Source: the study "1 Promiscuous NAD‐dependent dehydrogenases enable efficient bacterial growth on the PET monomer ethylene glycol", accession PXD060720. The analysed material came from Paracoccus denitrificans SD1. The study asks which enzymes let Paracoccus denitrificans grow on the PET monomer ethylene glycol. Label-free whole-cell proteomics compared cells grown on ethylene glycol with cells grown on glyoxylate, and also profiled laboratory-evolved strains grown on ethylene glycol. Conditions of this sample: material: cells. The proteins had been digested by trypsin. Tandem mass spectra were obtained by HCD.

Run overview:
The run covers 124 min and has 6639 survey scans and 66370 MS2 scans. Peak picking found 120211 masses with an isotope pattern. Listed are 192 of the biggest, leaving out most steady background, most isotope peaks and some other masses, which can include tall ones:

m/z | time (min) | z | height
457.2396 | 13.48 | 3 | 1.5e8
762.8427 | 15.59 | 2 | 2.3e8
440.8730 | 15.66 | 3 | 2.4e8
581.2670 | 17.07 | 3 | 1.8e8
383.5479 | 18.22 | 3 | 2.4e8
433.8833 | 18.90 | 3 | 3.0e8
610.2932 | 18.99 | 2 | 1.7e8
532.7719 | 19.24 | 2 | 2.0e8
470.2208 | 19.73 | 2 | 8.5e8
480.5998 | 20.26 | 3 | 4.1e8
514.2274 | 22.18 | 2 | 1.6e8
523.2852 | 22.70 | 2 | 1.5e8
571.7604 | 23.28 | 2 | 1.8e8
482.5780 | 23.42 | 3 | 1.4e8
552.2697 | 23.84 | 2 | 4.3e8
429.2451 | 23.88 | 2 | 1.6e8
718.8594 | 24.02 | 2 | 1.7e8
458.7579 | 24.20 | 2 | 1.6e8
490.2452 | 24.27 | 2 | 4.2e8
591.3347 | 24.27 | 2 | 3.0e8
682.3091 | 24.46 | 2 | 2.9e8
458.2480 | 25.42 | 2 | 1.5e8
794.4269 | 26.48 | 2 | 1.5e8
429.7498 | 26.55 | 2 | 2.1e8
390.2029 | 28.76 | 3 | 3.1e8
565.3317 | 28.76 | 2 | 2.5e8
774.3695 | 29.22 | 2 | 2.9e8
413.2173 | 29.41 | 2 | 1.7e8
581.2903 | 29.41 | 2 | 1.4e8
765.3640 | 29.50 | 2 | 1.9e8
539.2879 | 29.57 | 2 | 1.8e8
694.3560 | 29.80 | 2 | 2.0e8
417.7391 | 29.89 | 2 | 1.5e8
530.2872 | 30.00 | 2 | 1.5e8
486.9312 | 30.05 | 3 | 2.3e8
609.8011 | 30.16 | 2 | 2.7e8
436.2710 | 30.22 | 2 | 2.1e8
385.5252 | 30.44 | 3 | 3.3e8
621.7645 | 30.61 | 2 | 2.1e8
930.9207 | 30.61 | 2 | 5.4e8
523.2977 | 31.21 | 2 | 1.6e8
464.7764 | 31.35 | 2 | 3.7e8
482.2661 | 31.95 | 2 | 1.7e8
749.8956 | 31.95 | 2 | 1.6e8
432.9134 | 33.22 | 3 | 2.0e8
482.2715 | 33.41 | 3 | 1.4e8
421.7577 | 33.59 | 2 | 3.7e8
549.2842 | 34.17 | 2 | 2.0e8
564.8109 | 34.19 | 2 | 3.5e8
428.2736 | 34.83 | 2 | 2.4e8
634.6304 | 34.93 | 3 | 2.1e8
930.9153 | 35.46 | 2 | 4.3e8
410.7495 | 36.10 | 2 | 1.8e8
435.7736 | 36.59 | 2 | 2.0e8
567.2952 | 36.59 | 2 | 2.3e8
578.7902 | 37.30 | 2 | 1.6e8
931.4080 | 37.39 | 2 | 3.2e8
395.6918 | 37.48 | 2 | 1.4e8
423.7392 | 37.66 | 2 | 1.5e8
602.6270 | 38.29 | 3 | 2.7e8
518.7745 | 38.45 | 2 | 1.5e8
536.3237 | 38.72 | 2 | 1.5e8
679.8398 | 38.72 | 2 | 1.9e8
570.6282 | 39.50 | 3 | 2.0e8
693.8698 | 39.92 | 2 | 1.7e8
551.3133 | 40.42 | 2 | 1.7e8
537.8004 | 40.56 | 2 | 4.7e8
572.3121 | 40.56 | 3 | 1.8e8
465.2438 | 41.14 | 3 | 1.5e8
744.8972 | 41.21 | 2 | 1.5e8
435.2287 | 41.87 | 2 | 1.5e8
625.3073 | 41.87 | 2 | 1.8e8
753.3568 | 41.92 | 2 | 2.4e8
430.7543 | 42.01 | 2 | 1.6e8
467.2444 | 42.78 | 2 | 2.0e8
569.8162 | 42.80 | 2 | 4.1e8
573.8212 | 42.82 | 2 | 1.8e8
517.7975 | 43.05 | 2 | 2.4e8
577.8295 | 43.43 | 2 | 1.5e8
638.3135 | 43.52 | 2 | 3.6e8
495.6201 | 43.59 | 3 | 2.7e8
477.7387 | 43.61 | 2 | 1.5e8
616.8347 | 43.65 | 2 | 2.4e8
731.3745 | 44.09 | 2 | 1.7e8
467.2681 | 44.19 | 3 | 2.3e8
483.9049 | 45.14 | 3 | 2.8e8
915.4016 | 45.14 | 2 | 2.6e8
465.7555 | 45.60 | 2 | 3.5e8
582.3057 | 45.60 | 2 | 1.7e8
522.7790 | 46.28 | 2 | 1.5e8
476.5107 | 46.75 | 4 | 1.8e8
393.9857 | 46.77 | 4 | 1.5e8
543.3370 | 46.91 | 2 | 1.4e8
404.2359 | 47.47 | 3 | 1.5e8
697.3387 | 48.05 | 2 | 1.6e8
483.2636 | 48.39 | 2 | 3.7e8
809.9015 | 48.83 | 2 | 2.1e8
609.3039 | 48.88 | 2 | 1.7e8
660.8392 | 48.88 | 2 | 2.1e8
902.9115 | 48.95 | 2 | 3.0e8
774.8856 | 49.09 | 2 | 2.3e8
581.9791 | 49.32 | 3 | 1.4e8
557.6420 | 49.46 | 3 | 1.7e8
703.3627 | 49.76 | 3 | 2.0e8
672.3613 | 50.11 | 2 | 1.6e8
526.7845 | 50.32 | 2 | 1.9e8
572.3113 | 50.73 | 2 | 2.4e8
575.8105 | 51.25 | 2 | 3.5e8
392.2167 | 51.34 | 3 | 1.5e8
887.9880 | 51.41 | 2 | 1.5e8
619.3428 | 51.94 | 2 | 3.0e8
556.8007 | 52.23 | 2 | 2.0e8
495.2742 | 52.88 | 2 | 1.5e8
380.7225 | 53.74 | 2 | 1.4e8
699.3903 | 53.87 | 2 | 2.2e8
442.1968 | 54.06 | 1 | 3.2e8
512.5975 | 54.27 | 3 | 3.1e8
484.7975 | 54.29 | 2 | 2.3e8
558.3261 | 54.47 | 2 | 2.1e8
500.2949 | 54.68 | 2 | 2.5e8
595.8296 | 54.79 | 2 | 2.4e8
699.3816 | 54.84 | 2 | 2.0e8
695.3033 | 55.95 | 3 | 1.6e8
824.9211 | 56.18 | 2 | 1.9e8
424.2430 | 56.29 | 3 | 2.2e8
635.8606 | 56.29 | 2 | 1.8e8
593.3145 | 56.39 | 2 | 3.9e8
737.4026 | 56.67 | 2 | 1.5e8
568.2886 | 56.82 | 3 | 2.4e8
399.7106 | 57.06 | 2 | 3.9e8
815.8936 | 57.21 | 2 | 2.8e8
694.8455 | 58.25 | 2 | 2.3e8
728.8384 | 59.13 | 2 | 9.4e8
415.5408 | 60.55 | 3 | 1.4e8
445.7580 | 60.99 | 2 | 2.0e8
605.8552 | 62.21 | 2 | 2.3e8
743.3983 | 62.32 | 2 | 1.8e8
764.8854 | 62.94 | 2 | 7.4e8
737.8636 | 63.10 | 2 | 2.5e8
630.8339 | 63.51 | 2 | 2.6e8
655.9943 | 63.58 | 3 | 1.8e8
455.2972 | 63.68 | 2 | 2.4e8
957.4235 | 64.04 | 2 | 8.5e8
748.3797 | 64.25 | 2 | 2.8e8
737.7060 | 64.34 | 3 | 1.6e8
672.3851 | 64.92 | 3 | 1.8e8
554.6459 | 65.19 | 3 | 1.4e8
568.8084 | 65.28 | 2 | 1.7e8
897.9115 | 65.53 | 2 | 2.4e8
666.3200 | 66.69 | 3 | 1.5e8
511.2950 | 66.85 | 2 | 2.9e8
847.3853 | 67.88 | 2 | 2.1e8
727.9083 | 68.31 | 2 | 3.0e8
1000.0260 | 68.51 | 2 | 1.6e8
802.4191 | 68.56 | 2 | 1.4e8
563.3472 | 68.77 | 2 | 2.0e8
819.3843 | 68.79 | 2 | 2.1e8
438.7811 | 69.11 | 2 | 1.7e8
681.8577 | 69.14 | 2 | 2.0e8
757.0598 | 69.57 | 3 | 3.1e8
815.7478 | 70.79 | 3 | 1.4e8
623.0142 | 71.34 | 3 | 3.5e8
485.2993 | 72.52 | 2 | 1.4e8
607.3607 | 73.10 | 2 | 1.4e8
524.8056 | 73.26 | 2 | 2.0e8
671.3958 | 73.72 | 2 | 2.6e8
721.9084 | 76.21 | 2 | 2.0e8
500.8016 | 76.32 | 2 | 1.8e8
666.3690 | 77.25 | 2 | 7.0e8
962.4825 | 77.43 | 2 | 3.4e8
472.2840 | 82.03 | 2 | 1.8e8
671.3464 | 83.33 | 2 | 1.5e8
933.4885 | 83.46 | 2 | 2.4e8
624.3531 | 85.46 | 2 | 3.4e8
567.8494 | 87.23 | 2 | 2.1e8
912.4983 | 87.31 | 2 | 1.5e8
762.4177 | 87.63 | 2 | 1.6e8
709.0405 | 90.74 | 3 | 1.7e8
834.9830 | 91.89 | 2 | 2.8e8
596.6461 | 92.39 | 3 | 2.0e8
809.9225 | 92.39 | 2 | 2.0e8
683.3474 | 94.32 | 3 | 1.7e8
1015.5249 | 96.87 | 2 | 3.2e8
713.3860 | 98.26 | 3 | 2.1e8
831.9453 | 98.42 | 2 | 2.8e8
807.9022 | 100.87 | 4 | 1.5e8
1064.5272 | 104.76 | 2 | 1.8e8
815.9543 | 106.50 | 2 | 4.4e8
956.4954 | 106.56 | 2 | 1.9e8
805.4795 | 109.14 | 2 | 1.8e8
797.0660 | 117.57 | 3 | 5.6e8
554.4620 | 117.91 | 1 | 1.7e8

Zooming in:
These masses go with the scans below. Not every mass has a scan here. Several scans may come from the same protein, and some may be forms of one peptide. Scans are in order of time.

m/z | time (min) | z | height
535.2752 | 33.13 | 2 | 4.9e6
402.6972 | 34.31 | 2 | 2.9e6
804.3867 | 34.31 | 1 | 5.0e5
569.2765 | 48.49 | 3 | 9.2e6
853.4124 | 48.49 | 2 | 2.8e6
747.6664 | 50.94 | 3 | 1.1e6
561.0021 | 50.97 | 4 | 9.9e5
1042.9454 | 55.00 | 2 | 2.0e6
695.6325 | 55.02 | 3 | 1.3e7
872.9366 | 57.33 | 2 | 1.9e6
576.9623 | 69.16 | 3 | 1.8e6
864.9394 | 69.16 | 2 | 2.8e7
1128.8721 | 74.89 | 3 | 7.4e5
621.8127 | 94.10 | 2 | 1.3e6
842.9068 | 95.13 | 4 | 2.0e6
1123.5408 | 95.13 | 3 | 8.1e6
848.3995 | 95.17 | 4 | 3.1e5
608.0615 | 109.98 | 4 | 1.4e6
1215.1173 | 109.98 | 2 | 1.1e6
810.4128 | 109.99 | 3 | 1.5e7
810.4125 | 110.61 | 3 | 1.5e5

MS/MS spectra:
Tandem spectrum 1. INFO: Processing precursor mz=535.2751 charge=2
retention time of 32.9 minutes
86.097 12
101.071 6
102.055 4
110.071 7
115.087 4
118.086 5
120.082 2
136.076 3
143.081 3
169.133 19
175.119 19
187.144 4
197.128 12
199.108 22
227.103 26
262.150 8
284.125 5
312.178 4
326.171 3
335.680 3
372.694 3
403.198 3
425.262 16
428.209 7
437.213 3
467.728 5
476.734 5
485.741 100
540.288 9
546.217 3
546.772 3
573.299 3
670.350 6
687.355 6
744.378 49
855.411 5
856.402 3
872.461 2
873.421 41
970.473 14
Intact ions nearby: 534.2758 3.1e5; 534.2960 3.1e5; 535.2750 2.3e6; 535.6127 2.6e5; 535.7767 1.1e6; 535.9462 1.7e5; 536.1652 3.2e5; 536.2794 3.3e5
Sequence: VPEGFDLHR
Estimated confidence: 99%
Fragment annotation: 175.119 is y1; 312.178 is y2; 425.262 is y3; 540.288 is y4; 687.355 is y5; 744.378 is y6; 372.694 is y6^2; 873.421 is y7; 437.213 is y7^2; 970.473 is y8; 485.741 is y8^2; 197.128 is b2; 326.171 is b3; 855.411 is y7-H2O; 856.402 is y7-NH3; 428.209 is y7-H2O^2; 476.734 is y8-H2O^2; 169.133 is a2; 199.108 is PE-CO internal; 227.103 is PE internal; 284.125 is PEG internal; 546.217 is PEGFD internal; 86.097 is L/I immonium; 102.055 is E immonium; 110.071 is H immonium; 120.082 is F immonium

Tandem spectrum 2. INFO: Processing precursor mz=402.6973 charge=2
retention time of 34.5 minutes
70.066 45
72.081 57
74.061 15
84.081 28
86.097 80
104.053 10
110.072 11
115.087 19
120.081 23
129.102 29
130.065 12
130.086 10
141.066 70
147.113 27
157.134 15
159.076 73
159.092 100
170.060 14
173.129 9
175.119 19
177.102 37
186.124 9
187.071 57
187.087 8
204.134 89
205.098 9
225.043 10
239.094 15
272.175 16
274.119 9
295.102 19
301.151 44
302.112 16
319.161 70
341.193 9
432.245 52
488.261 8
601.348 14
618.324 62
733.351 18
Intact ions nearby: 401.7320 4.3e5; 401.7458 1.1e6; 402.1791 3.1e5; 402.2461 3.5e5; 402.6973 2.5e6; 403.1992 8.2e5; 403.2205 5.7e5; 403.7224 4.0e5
Sequence: ADWLDGK
Estimated confidence: 99%
Fragment annotation: 147.113 is y1; 204.134 is y2; 319.161 is y3; 432.245 is y4; 618.324 is y5; 733.351 is y6; 187.071 is b2; 129.102 is y1-H2O; 130.086 is y1-NH3; 186.124 is y2-H2O; 301.151 is y3-H2O; 159.076 is a2; 274.119 is DW-CO internal; 302.112 is DW internal; 84.081 is K-NH3 immonium; 86.097 is L/I immonium; 159.092 is W immonium

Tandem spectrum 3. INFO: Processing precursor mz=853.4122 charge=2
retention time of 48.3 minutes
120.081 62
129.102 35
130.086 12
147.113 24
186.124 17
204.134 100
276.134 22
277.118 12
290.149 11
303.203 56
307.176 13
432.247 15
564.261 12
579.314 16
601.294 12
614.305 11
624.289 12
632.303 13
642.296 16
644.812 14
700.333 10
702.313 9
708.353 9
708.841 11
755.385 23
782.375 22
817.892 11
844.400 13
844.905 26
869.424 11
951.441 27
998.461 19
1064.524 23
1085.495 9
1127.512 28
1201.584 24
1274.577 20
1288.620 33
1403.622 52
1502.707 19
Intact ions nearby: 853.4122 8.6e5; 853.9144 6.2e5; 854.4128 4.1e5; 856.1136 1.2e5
Sequence: AAFQSHLNEEFEVGK
Estimated confidence: 99%
Fragment annotation: 147.113 is y1; 204.134 is y2; 303.203 is y3; 432.247 is y4; 579.314 is y5; 708.353 is y6; 951.441 is y8; 1064.524 is y9; 1201.584 is y10; 601.294 is y10^2; 1288.620 is y11; 644.812 is y11^2; 708.841 is y12^2; 782.375 is y13^2; 817.892 is y14^2; 290.149 is b3; 642.296 is b6; 755.385 is b7; 869.424 is b8; 998.461 is b9; 1127.512 is b10; 564.261 is b10^2; 1274.577 is b11; 1403.622 is b12; 702.313 is b12^2; 129.102 is y1-H2O; 130.086 is y1-NH3; 186.124 is y2-H2O; 700.333 is y12-NH3^2; 624.289 is b6-H2O; 614.305 is a6; 844.400 is precursor-H2O^2; 844.905 is precursor-NH3^2; 276.134 is FQ internal; 277.118 is EF internal; 120.081 is F immonium

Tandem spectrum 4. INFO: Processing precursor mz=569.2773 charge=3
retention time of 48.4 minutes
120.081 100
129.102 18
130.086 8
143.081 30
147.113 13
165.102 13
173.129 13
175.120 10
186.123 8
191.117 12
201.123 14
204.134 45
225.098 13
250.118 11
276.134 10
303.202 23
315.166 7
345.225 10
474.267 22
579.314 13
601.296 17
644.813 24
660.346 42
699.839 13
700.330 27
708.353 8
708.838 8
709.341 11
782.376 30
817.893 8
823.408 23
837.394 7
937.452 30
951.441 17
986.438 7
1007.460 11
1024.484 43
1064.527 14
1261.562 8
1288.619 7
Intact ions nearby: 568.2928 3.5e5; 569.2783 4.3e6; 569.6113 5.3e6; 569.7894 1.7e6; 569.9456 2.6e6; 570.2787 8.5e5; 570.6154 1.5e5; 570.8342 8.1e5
Same neutral mass as scan 3, at another charge and at about the same time. Recurring here: scan 3's y8, y9, y10^2, y11, y11^2, y12^2, y13^2 and y14^2.
Sequence: AAFQSHLNEEFEVGK
Estimated confidence: 99%
Fragment annotation: 147.113 is y1; 204.134 is y2; 303.202 is y3; 579.314 is y5; 708.353 is y6; 837.394 is y7; 951.441 is y8; 1064.527 is y9; 601.296 is y10^2; 1288.619 is y11; 644.813 is y11^2; 708.838 is y12^2; 782.376 is y13^2; 817.893 is y14^2; 143.081 is b2; 129.102 is y1-H2O; 130.086 is y1-NH3; 186.123 is y2-H2O; 699.839 is y12-H2O^2; 700.330 is y12-NH3^2; 225.098 is SH internal; 276.134 is FQ internal; 120.081 is F immonium; 709.341 is y12^2 13C
Apparently also in the isolation window: ISNYWEAVR, charge 2, m/z 569.29; its peaks: 175.120 is y1; 201.123 is b2; 315.166 is b3; 345.225 is y3; 474.267 is y4; 660.346 is y5; 823.408 is y6; 937.452 is y7; 1024.484 is y8

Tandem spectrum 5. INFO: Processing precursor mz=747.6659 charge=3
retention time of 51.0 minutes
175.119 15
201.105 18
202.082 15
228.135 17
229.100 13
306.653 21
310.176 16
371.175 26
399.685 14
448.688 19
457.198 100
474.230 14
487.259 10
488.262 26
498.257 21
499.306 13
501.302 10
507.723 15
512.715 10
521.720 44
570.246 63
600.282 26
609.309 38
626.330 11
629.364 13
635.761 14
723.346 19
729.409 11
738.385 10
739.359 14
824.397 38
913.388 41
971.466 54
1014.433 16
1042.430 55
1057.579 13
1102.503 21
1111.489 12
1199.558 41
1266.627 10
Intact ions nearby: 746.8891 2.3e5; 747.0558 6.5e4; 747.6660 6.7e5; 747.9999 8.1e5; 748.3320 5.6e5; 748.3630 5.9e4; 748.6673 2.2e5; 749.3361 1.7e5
Sequence: RFGHNEGDEPMFTNPAMYK
Estimated confidence: 99%
Fragment annotation: 310.176 is y2; 609.309 is y5; 723.346 is y6; 824.397 is y7; 971.466 is y8; 1102.503 is y9; 1199.558 is y10; 600.282 is y10^2; 498.257 is b4; 306.653 is b5^2; 371.175 is b6^2; 399.685 is b7^2; 913.388 is b8; 457.198 is b8^2; 1042.430 is b9; 521.720 is b9^2; 570.246 is b10^2; 635.761 is b11^2; 448.688 is b8-NH3^2; 512.715 is b9-H2O^2; 1014.433 is a9; 201.105 is PM-CO internal; 229.100 is PM internal

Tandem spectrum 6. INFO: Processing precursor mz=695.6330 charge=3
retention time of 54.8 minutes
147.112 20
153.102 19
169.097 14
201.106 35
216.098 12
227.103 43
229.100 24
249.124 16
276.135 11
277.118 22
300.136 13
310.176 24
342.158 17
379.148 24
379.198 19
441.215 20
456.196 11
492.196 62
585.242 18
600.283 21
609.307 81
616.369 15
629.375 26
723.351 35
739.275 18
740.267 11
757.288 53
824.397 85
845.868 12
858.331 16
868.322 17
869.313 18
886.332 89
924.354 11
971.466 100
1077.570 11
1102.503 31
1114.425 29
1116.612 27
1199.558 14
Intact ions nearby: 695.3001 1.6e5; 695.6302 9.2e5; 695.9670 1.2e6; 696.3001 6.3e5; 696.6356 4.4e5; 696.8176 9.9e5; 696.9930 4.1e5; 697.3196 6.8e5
Relative to scan 5, this peptide measures about 156.10 Da lighter. The peaks in common include that scan's y2, y5, y6, y7, y8, y9, y10 and y10^2. Shifted by that mass, divided by the ion's charge: that scan's b4 to 342.158 (b3 here), b8 to 757.288 (b7 here), b8^2 to 379.148 (b7^2 here), b9 to 886.332 (b8 here), b10^2 to 492.196 (b9^2 here).
Sequence: FGHNEGDEPMFTNPAMYK
Estimated confidence: 99%
Fragment annotation: 147.112 is y1; 310.176 is y2; 441.215 is y3; 609.307 is y5; 723.351 is y6; 824.397 is y7; 971.466 is y8; 1102.503 is y9; 1199.558 is y10; 600.283 is y10^2; 342.158 is b3; 456.196 is b4; 585.242 is b5; 757.288 is b7; 379.148 is b7^2; 886.332 is b8; 492.196 is b9^2; 1114.425 is b10; 739.275 is b7-H2O; 740.267 is b7-NH3; 868.322 is b8-H2O; 869.313 is b8-NH3; 858.331 is a8; 169.097 is PA internal; 201.106 is PM-CO internal; 216.098 is TN internal; 227.103 is EP internal; 229.100 is PM internal; 249.124 is FT internal; 300.136 is PAM internal

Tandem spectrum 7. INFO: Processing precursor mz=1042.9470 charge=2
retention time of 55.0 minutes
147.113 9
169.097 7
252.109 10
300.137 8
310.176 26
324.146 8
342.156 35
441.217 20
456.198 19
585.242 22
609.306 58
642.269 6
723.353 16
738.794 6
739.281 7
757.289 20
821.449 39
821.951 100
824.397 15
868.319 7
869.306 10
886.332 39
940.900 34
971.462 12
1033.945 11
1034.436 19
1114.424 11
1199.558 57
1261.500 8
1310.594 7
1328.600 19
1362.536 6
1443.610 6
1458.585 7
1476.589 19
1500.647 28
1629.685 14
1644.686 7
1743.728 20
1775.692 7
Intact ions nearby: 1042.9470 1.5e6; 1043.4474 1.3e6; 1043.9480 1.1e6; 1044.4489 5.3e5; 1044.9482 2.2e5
The same neutral mass as scan 6, at another charge and at about the same time. The peaks in common include that scan's y1, y2, y3, y5, y6, y7, y8 and y10.
Sequence: FGHNEGDEPMFTNPAMYK
Estimated confidence: 99%
Fragment annotation: 147.113 is y1; 310.176 is y2; 441.217 is y3; 609.306 is y5; 723.353 is y6; 824.397 is y7; 971.462 is y8; 1199.558 is y10; 1328.600 is y11; 1500.647 is y13; 1629.685 is y14; 1743.728 is y15; 940.900 is y16^2; 342.156 is b3; 456.198 is b4; 585.242 is b5; 757.289 is b7; 886.332 is b8; 1114.424 is b10; 1261.500 is b11; 1362.536 is b12; 1476.589 is b13; 738.794 is b13^2; 1644.686 is b15; 1310.594 is y11-H2O; 324.146 is b3-H2O; 739.281 is b7-H2O; 868.319 is b8-H2O; 869.306 is b8-NH3; 1458.585 is b13-H2O; 1033.945 is precursor-H2O^2; 1034.436 is precursor-NH3^2; 169.097 is PA internal; 252.109 is HN internal; 300.137 is PAM internal

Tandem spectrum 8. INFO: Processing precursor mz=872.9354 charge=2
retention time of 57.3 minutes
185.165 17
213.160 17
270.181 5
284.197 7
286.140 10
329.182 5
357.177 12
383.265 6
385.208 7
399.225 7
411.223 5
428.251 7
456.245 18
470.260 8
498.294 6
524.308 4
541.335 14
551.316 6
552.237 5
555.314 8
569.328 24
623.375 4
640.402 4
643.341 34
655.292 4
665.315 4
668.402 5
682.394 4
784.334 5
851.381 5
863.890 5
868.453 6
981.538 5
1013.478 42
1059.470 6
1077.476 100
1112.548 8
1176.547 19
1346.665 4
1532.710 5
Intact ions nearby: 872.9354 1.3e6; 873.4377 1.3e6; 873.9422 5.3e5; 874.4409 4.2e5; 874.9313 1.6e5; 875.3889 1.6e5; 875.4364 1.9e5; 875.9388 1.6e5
Sequence: LVADGLVPEGEIEEM[Oxidation]K
Estimated confidence: 99%
Fragment annotation: 552.237 is y4; 665.315 is y5; 851.381 is y7; 1077.476 is y9; 1176.547 is y10; 1346.665 is y12; 1532.710 is y14; 213.160 is b2; 284.197 is b3; 399.225 is b4; 456.245 is b5; 569.328 is b6; 668.402 is b7; 1013.478 is y9-CH4SO; 1059.470 is y9-H2O; 1112.548 is y10-CH4SO; 551.316 is b6-H2O; 185.165 is a2; 428.251 is a5; 541.335 is a6; 640.402 is a7; 270.181 is GLV internal; 286.140 is VAD internal; 357.177 is ADGL internal; 385.208 is DGLV internal; 655.292 is PEGEIE internal

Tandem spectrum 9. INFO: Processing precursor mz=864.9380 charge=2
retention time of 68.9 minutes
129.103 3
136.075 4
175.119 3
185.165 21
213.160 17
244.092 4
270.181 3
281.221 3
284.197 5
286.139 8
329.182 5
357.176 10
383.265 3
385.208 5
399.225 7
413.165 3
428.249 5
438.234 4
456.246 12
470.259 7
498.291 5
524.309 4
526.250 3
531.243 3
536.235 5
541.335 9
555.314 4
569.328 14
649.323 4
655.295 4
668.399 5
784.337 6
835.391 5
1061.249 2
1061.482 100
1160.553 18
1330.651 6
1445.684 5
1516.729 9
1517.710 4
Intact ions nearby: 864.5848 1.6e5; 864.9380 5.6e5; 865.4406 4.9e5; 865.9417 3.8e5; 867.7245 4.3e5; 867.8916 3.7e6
Compared with scan 8, this peptide measures about 15.99 Da lighter. Shared peaks include scan 8's b2, b3, b4, b5, b6 and b7. Moved by the same mass: scan 8's y4 to 536.235, y5 to 649.323, y7 to 835.391, y9 to 1061.482, y10 to 1160.553.
Sequence: LVADGLVPEGEIEEMK
Estimated confidence: 99%
Fragment annotation: 536.235 is y4; 649.323 is y5; 835.391 is y7; 1061.482 is y9; 531.243 is y9^2; 1160.553 is y10; 1330.651 is y12; 1445.684 is y13; 1516.729 is y14; 213.160 is b2; 284.197 is b3; 399.225 is b4; 456.246 is b5; 569.328 is b6; 668.399 is b7; 129.103 is y1-H2O; 438.234 is b5-H2O; 185.165 is a2; 428.249 is a5; 541.335 is a6; 244.092 is ADG internal; 270.181 is GLV internal; 286.139 is VAD internal; 357.176 is ADGL internal; 385.208 is DGLV internal; 413.165 is PEGE internal; 526.250 is PEGEI internal; 655.295 is PEGEIE internal

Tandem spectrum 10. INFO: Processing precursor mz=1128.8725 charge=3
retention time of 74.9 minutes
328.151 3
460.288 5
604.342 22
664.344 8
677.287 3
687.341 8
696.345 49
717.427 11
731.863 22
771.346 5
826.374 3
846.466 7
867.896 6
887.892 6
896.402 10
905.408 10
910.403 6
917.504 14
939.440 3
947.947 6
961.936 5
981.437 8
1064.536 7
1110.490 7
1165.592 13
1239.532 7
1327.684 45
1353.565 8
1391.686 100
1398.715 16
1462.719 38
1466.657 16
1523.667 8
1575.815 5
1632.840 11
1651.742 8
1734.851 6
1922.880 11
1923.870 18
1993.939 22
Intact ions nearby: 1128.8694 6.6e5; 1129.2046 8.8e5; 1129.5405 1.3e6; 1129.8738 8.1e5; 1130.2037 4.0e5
Sequence: WSGIEAEHAEENLGQTGIAPETM[Oxidation]AEIGSALTR
Estimated confidence: 99%
Fragment annotation: 460.288 is y4; 604.342 is y6; 717.427 is y7; 846.466 is y8; 917.504 is y9; 1064.536 is y10; 1165.592 is y11; 1391.686 is y13; 696.345 is y13^2; 1462.719 is y14; 731.863 is y14^2; 1575.815 is y15; 1632.840 is y16; 910.403 is b8; 981.437 is b9; 1110.490 is b10; 1239.532 is b11; 1353.565 is b12; 677.287 is b12^2; 1466.657 is b13; 1523.667 is b14; 1651.742 is b15; 826.374 is b15^2; 905.408 is b17^2; 1922.880 is b18; 961.936 is b18^2; 1993.939 is b19; 1327.684 is y13-CH4SO; 664.344 is y13-CH4SO^2; 687.341 is y13-H2O^2; 1398.715 is y14-CH4SO; 867.896 is b16-H2O^2; 896.402 is b17-H2O^2; 328.151 is PET internal; 1923.870 is b18 13C

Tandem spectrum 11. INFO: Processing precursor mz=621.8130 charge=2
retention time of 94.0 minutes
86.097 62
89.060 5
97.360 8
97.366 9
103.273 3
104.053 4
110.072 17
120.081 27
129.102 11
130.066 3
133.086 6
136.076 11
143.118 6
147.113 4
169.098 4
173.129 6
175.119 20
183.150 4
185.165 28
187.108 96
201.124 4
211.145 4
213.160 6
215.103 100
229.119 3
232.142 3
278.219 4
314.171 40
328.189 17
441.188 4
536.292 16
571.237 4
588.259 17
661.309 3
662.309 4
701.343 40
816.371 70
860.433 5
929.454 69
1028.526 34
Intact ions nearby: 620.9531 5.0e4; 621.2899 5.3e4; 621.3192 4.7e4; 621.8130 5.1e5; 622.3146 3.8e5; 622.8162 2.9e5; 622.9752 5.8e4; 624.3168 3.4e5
Sequence: DVVIDIFCYR
Estimated confidence: 90%
Fragment annotation: 175.119 is y1; 441.188 is y3; 588.259 is y4; 701.343 is y5; 816.371 is y6; 929.454 is y7; 1028.526 is y8; 215.103 is b2; 314.171 is b3; 571.237 is y4-NH3; 187.108 is a2; 185.165 is VI-CO internal; 201.124 is ID-CO internal; 213.160 is VI internal; 229.119 is ID internal; 328.189 is VID internal; 86.097 is L/I immonium; 120.081 is F immonium; 136.076 is Y immonium

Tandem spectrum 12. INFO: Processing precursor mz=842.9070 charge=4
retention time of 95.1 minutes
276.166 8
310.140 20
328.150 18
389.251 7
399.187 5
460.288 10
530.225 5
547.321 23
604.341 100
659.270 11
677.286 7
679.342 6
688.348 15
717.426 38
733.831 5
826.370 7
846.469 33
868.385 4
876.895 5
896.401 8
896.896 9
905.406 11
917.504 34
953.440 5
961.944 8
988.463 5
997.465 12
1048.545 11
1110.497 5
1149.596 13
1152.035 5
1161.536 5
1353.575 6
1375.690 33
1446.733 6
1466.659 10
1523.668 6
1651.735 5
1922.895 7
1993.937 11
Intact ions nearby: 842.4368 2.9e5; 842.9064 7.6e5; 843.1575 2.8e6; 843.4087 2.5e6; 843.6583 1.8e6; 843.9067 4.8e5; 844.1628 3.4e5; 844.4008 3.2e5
Compared with scan 10, this peptide measures about 16.00 Da lighter. Recurring here: scan 10's b18, b18^2, b19, y4, y6, y7, y8 and y9. Moved by the same mass, divided by the ion's charge: scan 10's y10 to 1048.545, y11 to 1149.596, y13 to 1375.690, y13^2 to 688.348, y14 to 1446.733.
Sequence: WSGIEAEHAEENLGQTGIAPETMAEIGSALTR
Estimated confidence: 99%
Fragment annotation: 276.166 is y2; 389.251 is y3; 460.288 is y4; 547.321 is y5; 604.341 is y6; 717.426 is y7; 846.469 is y8; 917.504 is y9; 1048.545 is y10; 1149.596 is y11; 1375.690 is y13; 688.348 is y13^2; 1446.733 is y14; 1353.575 is b12; 677.286 is b12^2; 1466.659 is b13; 733.831 is b13^2; 1523.668 is b14; 1651.735 is b15; 826.370 is b15^2; 876.895 is b16^2; 905.406 is b17^2; 1922.895 is b18; 961.944 is b18^2; 1993.937 is b19; 997.465 is b19^2; 679.342 is y13-H2O^2; 868.385 is b16-NH3^2; 896.401 is b17-H2O^2; 896.896 is b17-NH3^2; 953.440 is b18-NH3^2; 988.463 is b19-H2O^2; 1152.035 is b22-H2O^2; 310.140 is PET-H2O internal; 328.150 is PET internal; 399.187 is APET internal; 530.225 is PETMA internal; 659.270 is PETMAE internal

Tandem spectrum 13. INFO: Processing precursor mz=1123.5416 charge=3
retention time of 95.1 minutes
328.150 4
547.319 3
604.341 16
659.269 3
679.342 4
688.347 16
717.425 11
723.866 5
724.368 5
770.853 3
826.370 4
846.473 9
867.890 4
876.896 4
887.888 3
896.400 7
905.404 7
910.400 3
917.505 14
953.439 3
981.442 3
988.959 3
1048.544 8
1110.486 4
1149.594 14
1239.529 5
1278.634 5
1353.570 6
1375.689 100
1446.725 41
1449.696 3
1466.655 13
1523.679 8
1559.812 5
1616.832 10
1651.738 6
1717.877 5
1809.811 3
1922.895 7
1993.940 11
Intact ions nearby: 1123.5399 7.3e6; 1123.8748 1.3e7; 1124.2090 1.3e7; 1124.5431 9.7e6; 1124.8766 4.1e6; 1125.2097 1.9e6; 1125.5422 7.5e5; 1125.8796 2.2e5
The same neutral mass as scan 12, in a different charge state and at about the same time. The peaks in common include scan 12's y7, y8, y9, y10, y11, y13, y13^2 and y14.
Sequence: WSGIEAEHAEENLGQTGIAPETMAEIGSALTR
Estimated confidence: 99%
Fragment annotation: 547.319 is y5; 604.341 is y6; 717.425 is y7; 846.473 is y8; 917.505 is y9; 1048.544 is y10; 1149.594 is y11; 1278.634 is y12; 1375.689 is y13; 688.347 is y13^2; 1446.725 is y14; 723.866 is y14^2; 1559.812 is y15; 1616.832 is y16; 1717.877 is y17; 910.400 is b8; 981.442 is b9; 1110.486 is b10; 1239.529 is b11; 1353.570 is b12; 1466.655 is b13; 1523.679 is b14; 1651.738 is b15; 826.370 is b15^2; 876.896 is b16^2; 1809.811 is b17; 905.404 is b17^2; 1922.895 is b18; 1993.940 is b19; 679.342 is y13-H2O^2; 867.890 is b16-H2O^2; 896.400 is b17-H2O^2; 953.439 is b18-NH3^2; 988.959 is b19-NH3^2; 328.150 is PET internal; 659.269 is PETMAE internal; 724.368 is y14^2 13C

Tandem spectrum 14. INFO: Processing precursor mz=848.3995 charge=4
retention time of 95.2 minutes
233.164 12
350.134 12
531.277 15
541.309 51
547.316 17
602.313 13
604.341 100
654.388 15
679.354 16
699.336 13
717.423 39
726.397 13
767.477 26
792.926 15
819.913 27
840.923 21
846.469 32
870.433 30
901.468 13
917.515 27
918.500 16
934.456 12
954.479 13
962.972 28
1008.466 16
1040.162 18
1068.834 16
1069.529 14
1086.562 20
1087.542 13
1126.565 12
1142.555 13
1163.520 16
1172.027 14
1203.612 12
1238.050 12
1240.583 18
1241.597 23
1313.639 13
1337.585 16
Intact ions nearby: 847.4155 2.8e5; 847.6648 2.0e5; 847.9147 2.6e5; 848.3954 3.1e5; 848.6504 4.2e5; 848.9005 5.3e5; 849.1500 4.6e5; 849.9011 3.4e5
Sequence: WSGIEAEHAEENLGQTGIAPETMAEIGSALTR and a sodium ion in place of a proton (+21.982 Da), position not fixed by the fragments
Estimated confidence: 40%
Fragment annotation: 547.316 is y5; 604.341 is y6; 717.423 is y7; 846.469 is y8; 917.515 is y9; 699.336 is y13^2; 819.913 is y16^2; 870.433 is y17^2; 934.456 is y18^2; 962.972 is y19^2; 1068.834 is y31^3; 1172.027 is b22^2; 1337.585 is b25^2; 1163.520 is b22-NH3^2; 350.134 is PE[Cation:Na]T internal

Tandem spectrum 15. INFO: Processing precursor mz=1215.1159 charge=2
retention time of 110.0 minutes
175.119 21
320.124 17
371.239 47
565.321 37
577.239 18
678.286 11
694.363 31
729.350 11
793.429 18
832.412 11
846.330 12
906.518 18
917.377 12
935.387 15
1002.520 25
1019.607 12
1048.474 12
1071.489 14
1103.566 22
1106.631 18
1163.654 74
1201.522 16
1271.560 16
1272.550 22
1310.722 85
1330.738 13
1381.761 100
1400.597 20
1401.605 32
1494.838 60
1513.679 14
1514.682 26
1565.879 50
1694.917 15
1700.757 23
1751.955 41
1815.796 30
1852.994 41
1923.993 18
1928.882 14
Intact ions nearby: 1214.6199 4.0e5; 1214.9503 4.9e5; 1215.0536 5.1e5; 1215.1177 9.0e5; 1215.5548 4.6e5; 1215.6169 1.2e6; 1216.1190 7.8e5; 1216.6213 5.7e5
Sequence: GFDWATGEALAFGSLLVEGHPVR
Estimated confidence: 99%
Fragment annotation: 175.119 is y1; 371.239 is y3; 565.321 is y5; 694.363 is y6; 793.429 is y7; 906.518 is y8; 1019.607 is y9; 1106.631 is y10; 1163.654 is y11; 1310.722 is y12; 1381.761 is y13; 1494.838 is y14; 1565.879 is y15; 1694.917 is y16; 1751.955 is y17; 1852.994 is y18; 320.124 is b3; 577.239 is b5; 678.286 is b6; 935.387 is b9; 1048.474 is b10; 846.330 is b8-H2O; 917.377 is b9-H2O

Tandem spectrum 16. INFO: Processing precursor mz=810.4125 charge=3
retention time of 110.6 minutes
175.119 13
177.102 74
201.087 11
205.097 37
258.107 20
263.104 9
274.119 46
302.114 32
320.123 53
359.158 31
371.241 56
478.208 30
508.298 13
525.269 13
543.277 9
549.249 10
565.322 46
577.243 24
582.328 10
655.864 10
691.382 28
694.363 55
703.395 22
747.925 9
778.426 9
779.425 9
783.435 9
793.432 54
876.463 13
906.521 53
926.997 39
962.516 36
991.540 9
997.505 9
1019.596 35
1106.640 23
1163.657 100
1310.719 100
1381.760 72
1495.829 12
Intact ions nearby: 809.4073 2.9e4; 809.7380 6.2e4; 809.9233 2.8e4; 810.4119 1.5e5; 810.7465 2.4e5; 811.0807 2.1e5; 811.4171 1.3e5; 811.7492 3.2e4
Same neutral mass as scan 15, at another charge. Recurring here: scan 15's y6, y7, y8, y9, y10, y11, y12 and y13.
Sequence: GFDWATGEALAFGSLLVEGHPVR
Estimated confidence: 99%
Fragment annotation: 175.119 is y1; 371.241 is y3; 508.298 is y4; 565.322 is y5; 694.363 is y6; 793.432 is y7; 906.521 is y8; 1019.596 is y9; 1106.640 is y10; 1163.657 is y11; 582.328 is y11^2; 1310.719 is y12; 655.864 is y12^2; 1381.760 is y13; 691.382 is y13^2; 747.925 is y14^2; 783.435 is y15^2; 876.463 is y17^2; 926.997 is y18^2; 962.516 is y19^2; 205.097 is b2; 320.123 is b3; 577.243 is b5; 302.114 is b3-H2O; 177.102 is a2; 549.249 is a5; 201.087 is EA internal; 258.107 is GEA internal; 263.104 is FD internal; 359.158 is ATGE internal

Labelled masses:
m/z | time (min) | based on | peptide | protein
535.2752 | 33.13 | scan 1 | VPEGFDLHR | 2-oxoglutarate dehydrogenase E1 component (A1AZH3)
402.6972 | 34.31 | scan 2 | ADWLDGK | 2-oxoglutarate dehydrogenase E1 component (A1AZH3)
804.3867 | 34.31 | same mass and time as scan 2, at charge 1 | ADWLDGK | 2-oxoglutarate dehydrogenase E1 component (A1AZH3)
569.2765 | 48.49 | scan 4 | AAFQSHLNEEFEVGK | 2-oxoglutarate dehydrogenase E1 component (A1AZH3)
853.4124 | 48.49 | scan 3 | AAFQSHLNEEFEVGK | 2-oxoglutarate dehydrogenase E1 component (A1AZH3)
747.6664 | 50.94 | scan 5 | RFGHNEGDEPMFTNPAMYK | 2-oxoglutarate dehydrogenase E1 component (A1AZH3)
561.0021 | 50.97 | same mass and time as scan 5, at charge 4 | RFGHNEGDEPMFTNPAMYK | 2-oxoglutarate dehydrogenase E1 component (A1AZH3)
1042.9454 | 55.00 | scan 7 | FGHNEGDEPMFTNPAMYK | 2-oxoglutarate dehydrogenase E1 component (A1AZH3)
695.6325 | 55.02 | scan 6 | FGHNEGDEPMFTNPAMYK | 2-oxoglutarate dehydrogenase E1 component (A1AZH3)
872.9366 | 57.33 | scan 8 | LVADGLVPEGEIEEM[Oxidation]K | 2-oxoglutarate dehydrogenase E1 component (A1AZH3)
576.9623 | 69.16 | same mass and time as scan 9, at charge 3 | LVADGLVPEGEIEEMK | 2-oxoglutarate dehydrogenase E1 component (A1AZH3)
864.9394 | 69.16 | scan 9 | LVADGLVPEGEIEEMK | 2-oxoglutarate dehydrogenase E1 component (A1AZH3)
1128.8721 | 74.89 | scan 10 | WSGIEAEHAEENLGQTGIAPETM[Oxidation]AEIGSALTR | 2-oxoglutarate dehydrogenase E1 component (A1AZH3)
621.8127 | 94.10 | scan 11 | DVVIDIFCYR | 2-oxoglutarate dehydrogenase E1 component (A1AZH3)
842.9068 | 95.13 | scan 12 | WSGIEAEHAEENLGQTGIAPETMAEIGSALTR | 2-oxoglutarate dehydrogenase E1 component (A1AZH3)
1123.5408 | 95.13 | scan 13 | WSGIEAEHAEENLGQTGIAPETMAEIGSALTR | 2-oxoglutarate dehydrogenase E1 component (A1AZH3)
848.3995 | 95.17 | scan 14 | WSGIEAEHAEENLGQTGIAPETMAEIGSALTR with a sodium ion in place of a proton (+21.982 Da); the site is not settled (only a guess) | 2-oxoglutarate dehydrogenase E1 component (A1AZH3), if the peptide is right
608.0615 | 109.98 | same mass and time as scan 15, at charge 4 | GFDWATGEALAFGSLLVEGHPVR | 2-oxoglutarate dehydrogenase E1 component (A1AZH3)
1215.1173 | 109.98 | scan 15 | GFDWATGEALAFGSLLVEGHPVR | 2-oxoglutarate dehydrogenase E1 component (A1AZH3)
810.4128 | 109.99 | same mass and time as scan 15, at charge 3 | GFDWATGEALAFGSLLVEGHPVR | 2-oxoglutarate dehydrogenase E1 component (A1AZH3)
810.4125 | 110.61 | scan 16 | GFDWATGEALAFGSLLVEGHPVR | 2-oxoglutarate dehydrogenase E1 component (A1AZH3)

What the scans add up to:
- Scans 1, 2, 3, 4, 5, 6, 7, 8, 9, 10, 11, 12, 13, 15 and 16: 9 peptides of 2-oxoglutarate dehydrogenase E1 component (Pden_0555, A1AZH3). These scans cover residues 486-514, 530-560, 567-614 and 632-654 of its 988 residues. Scan 14 may belong here too.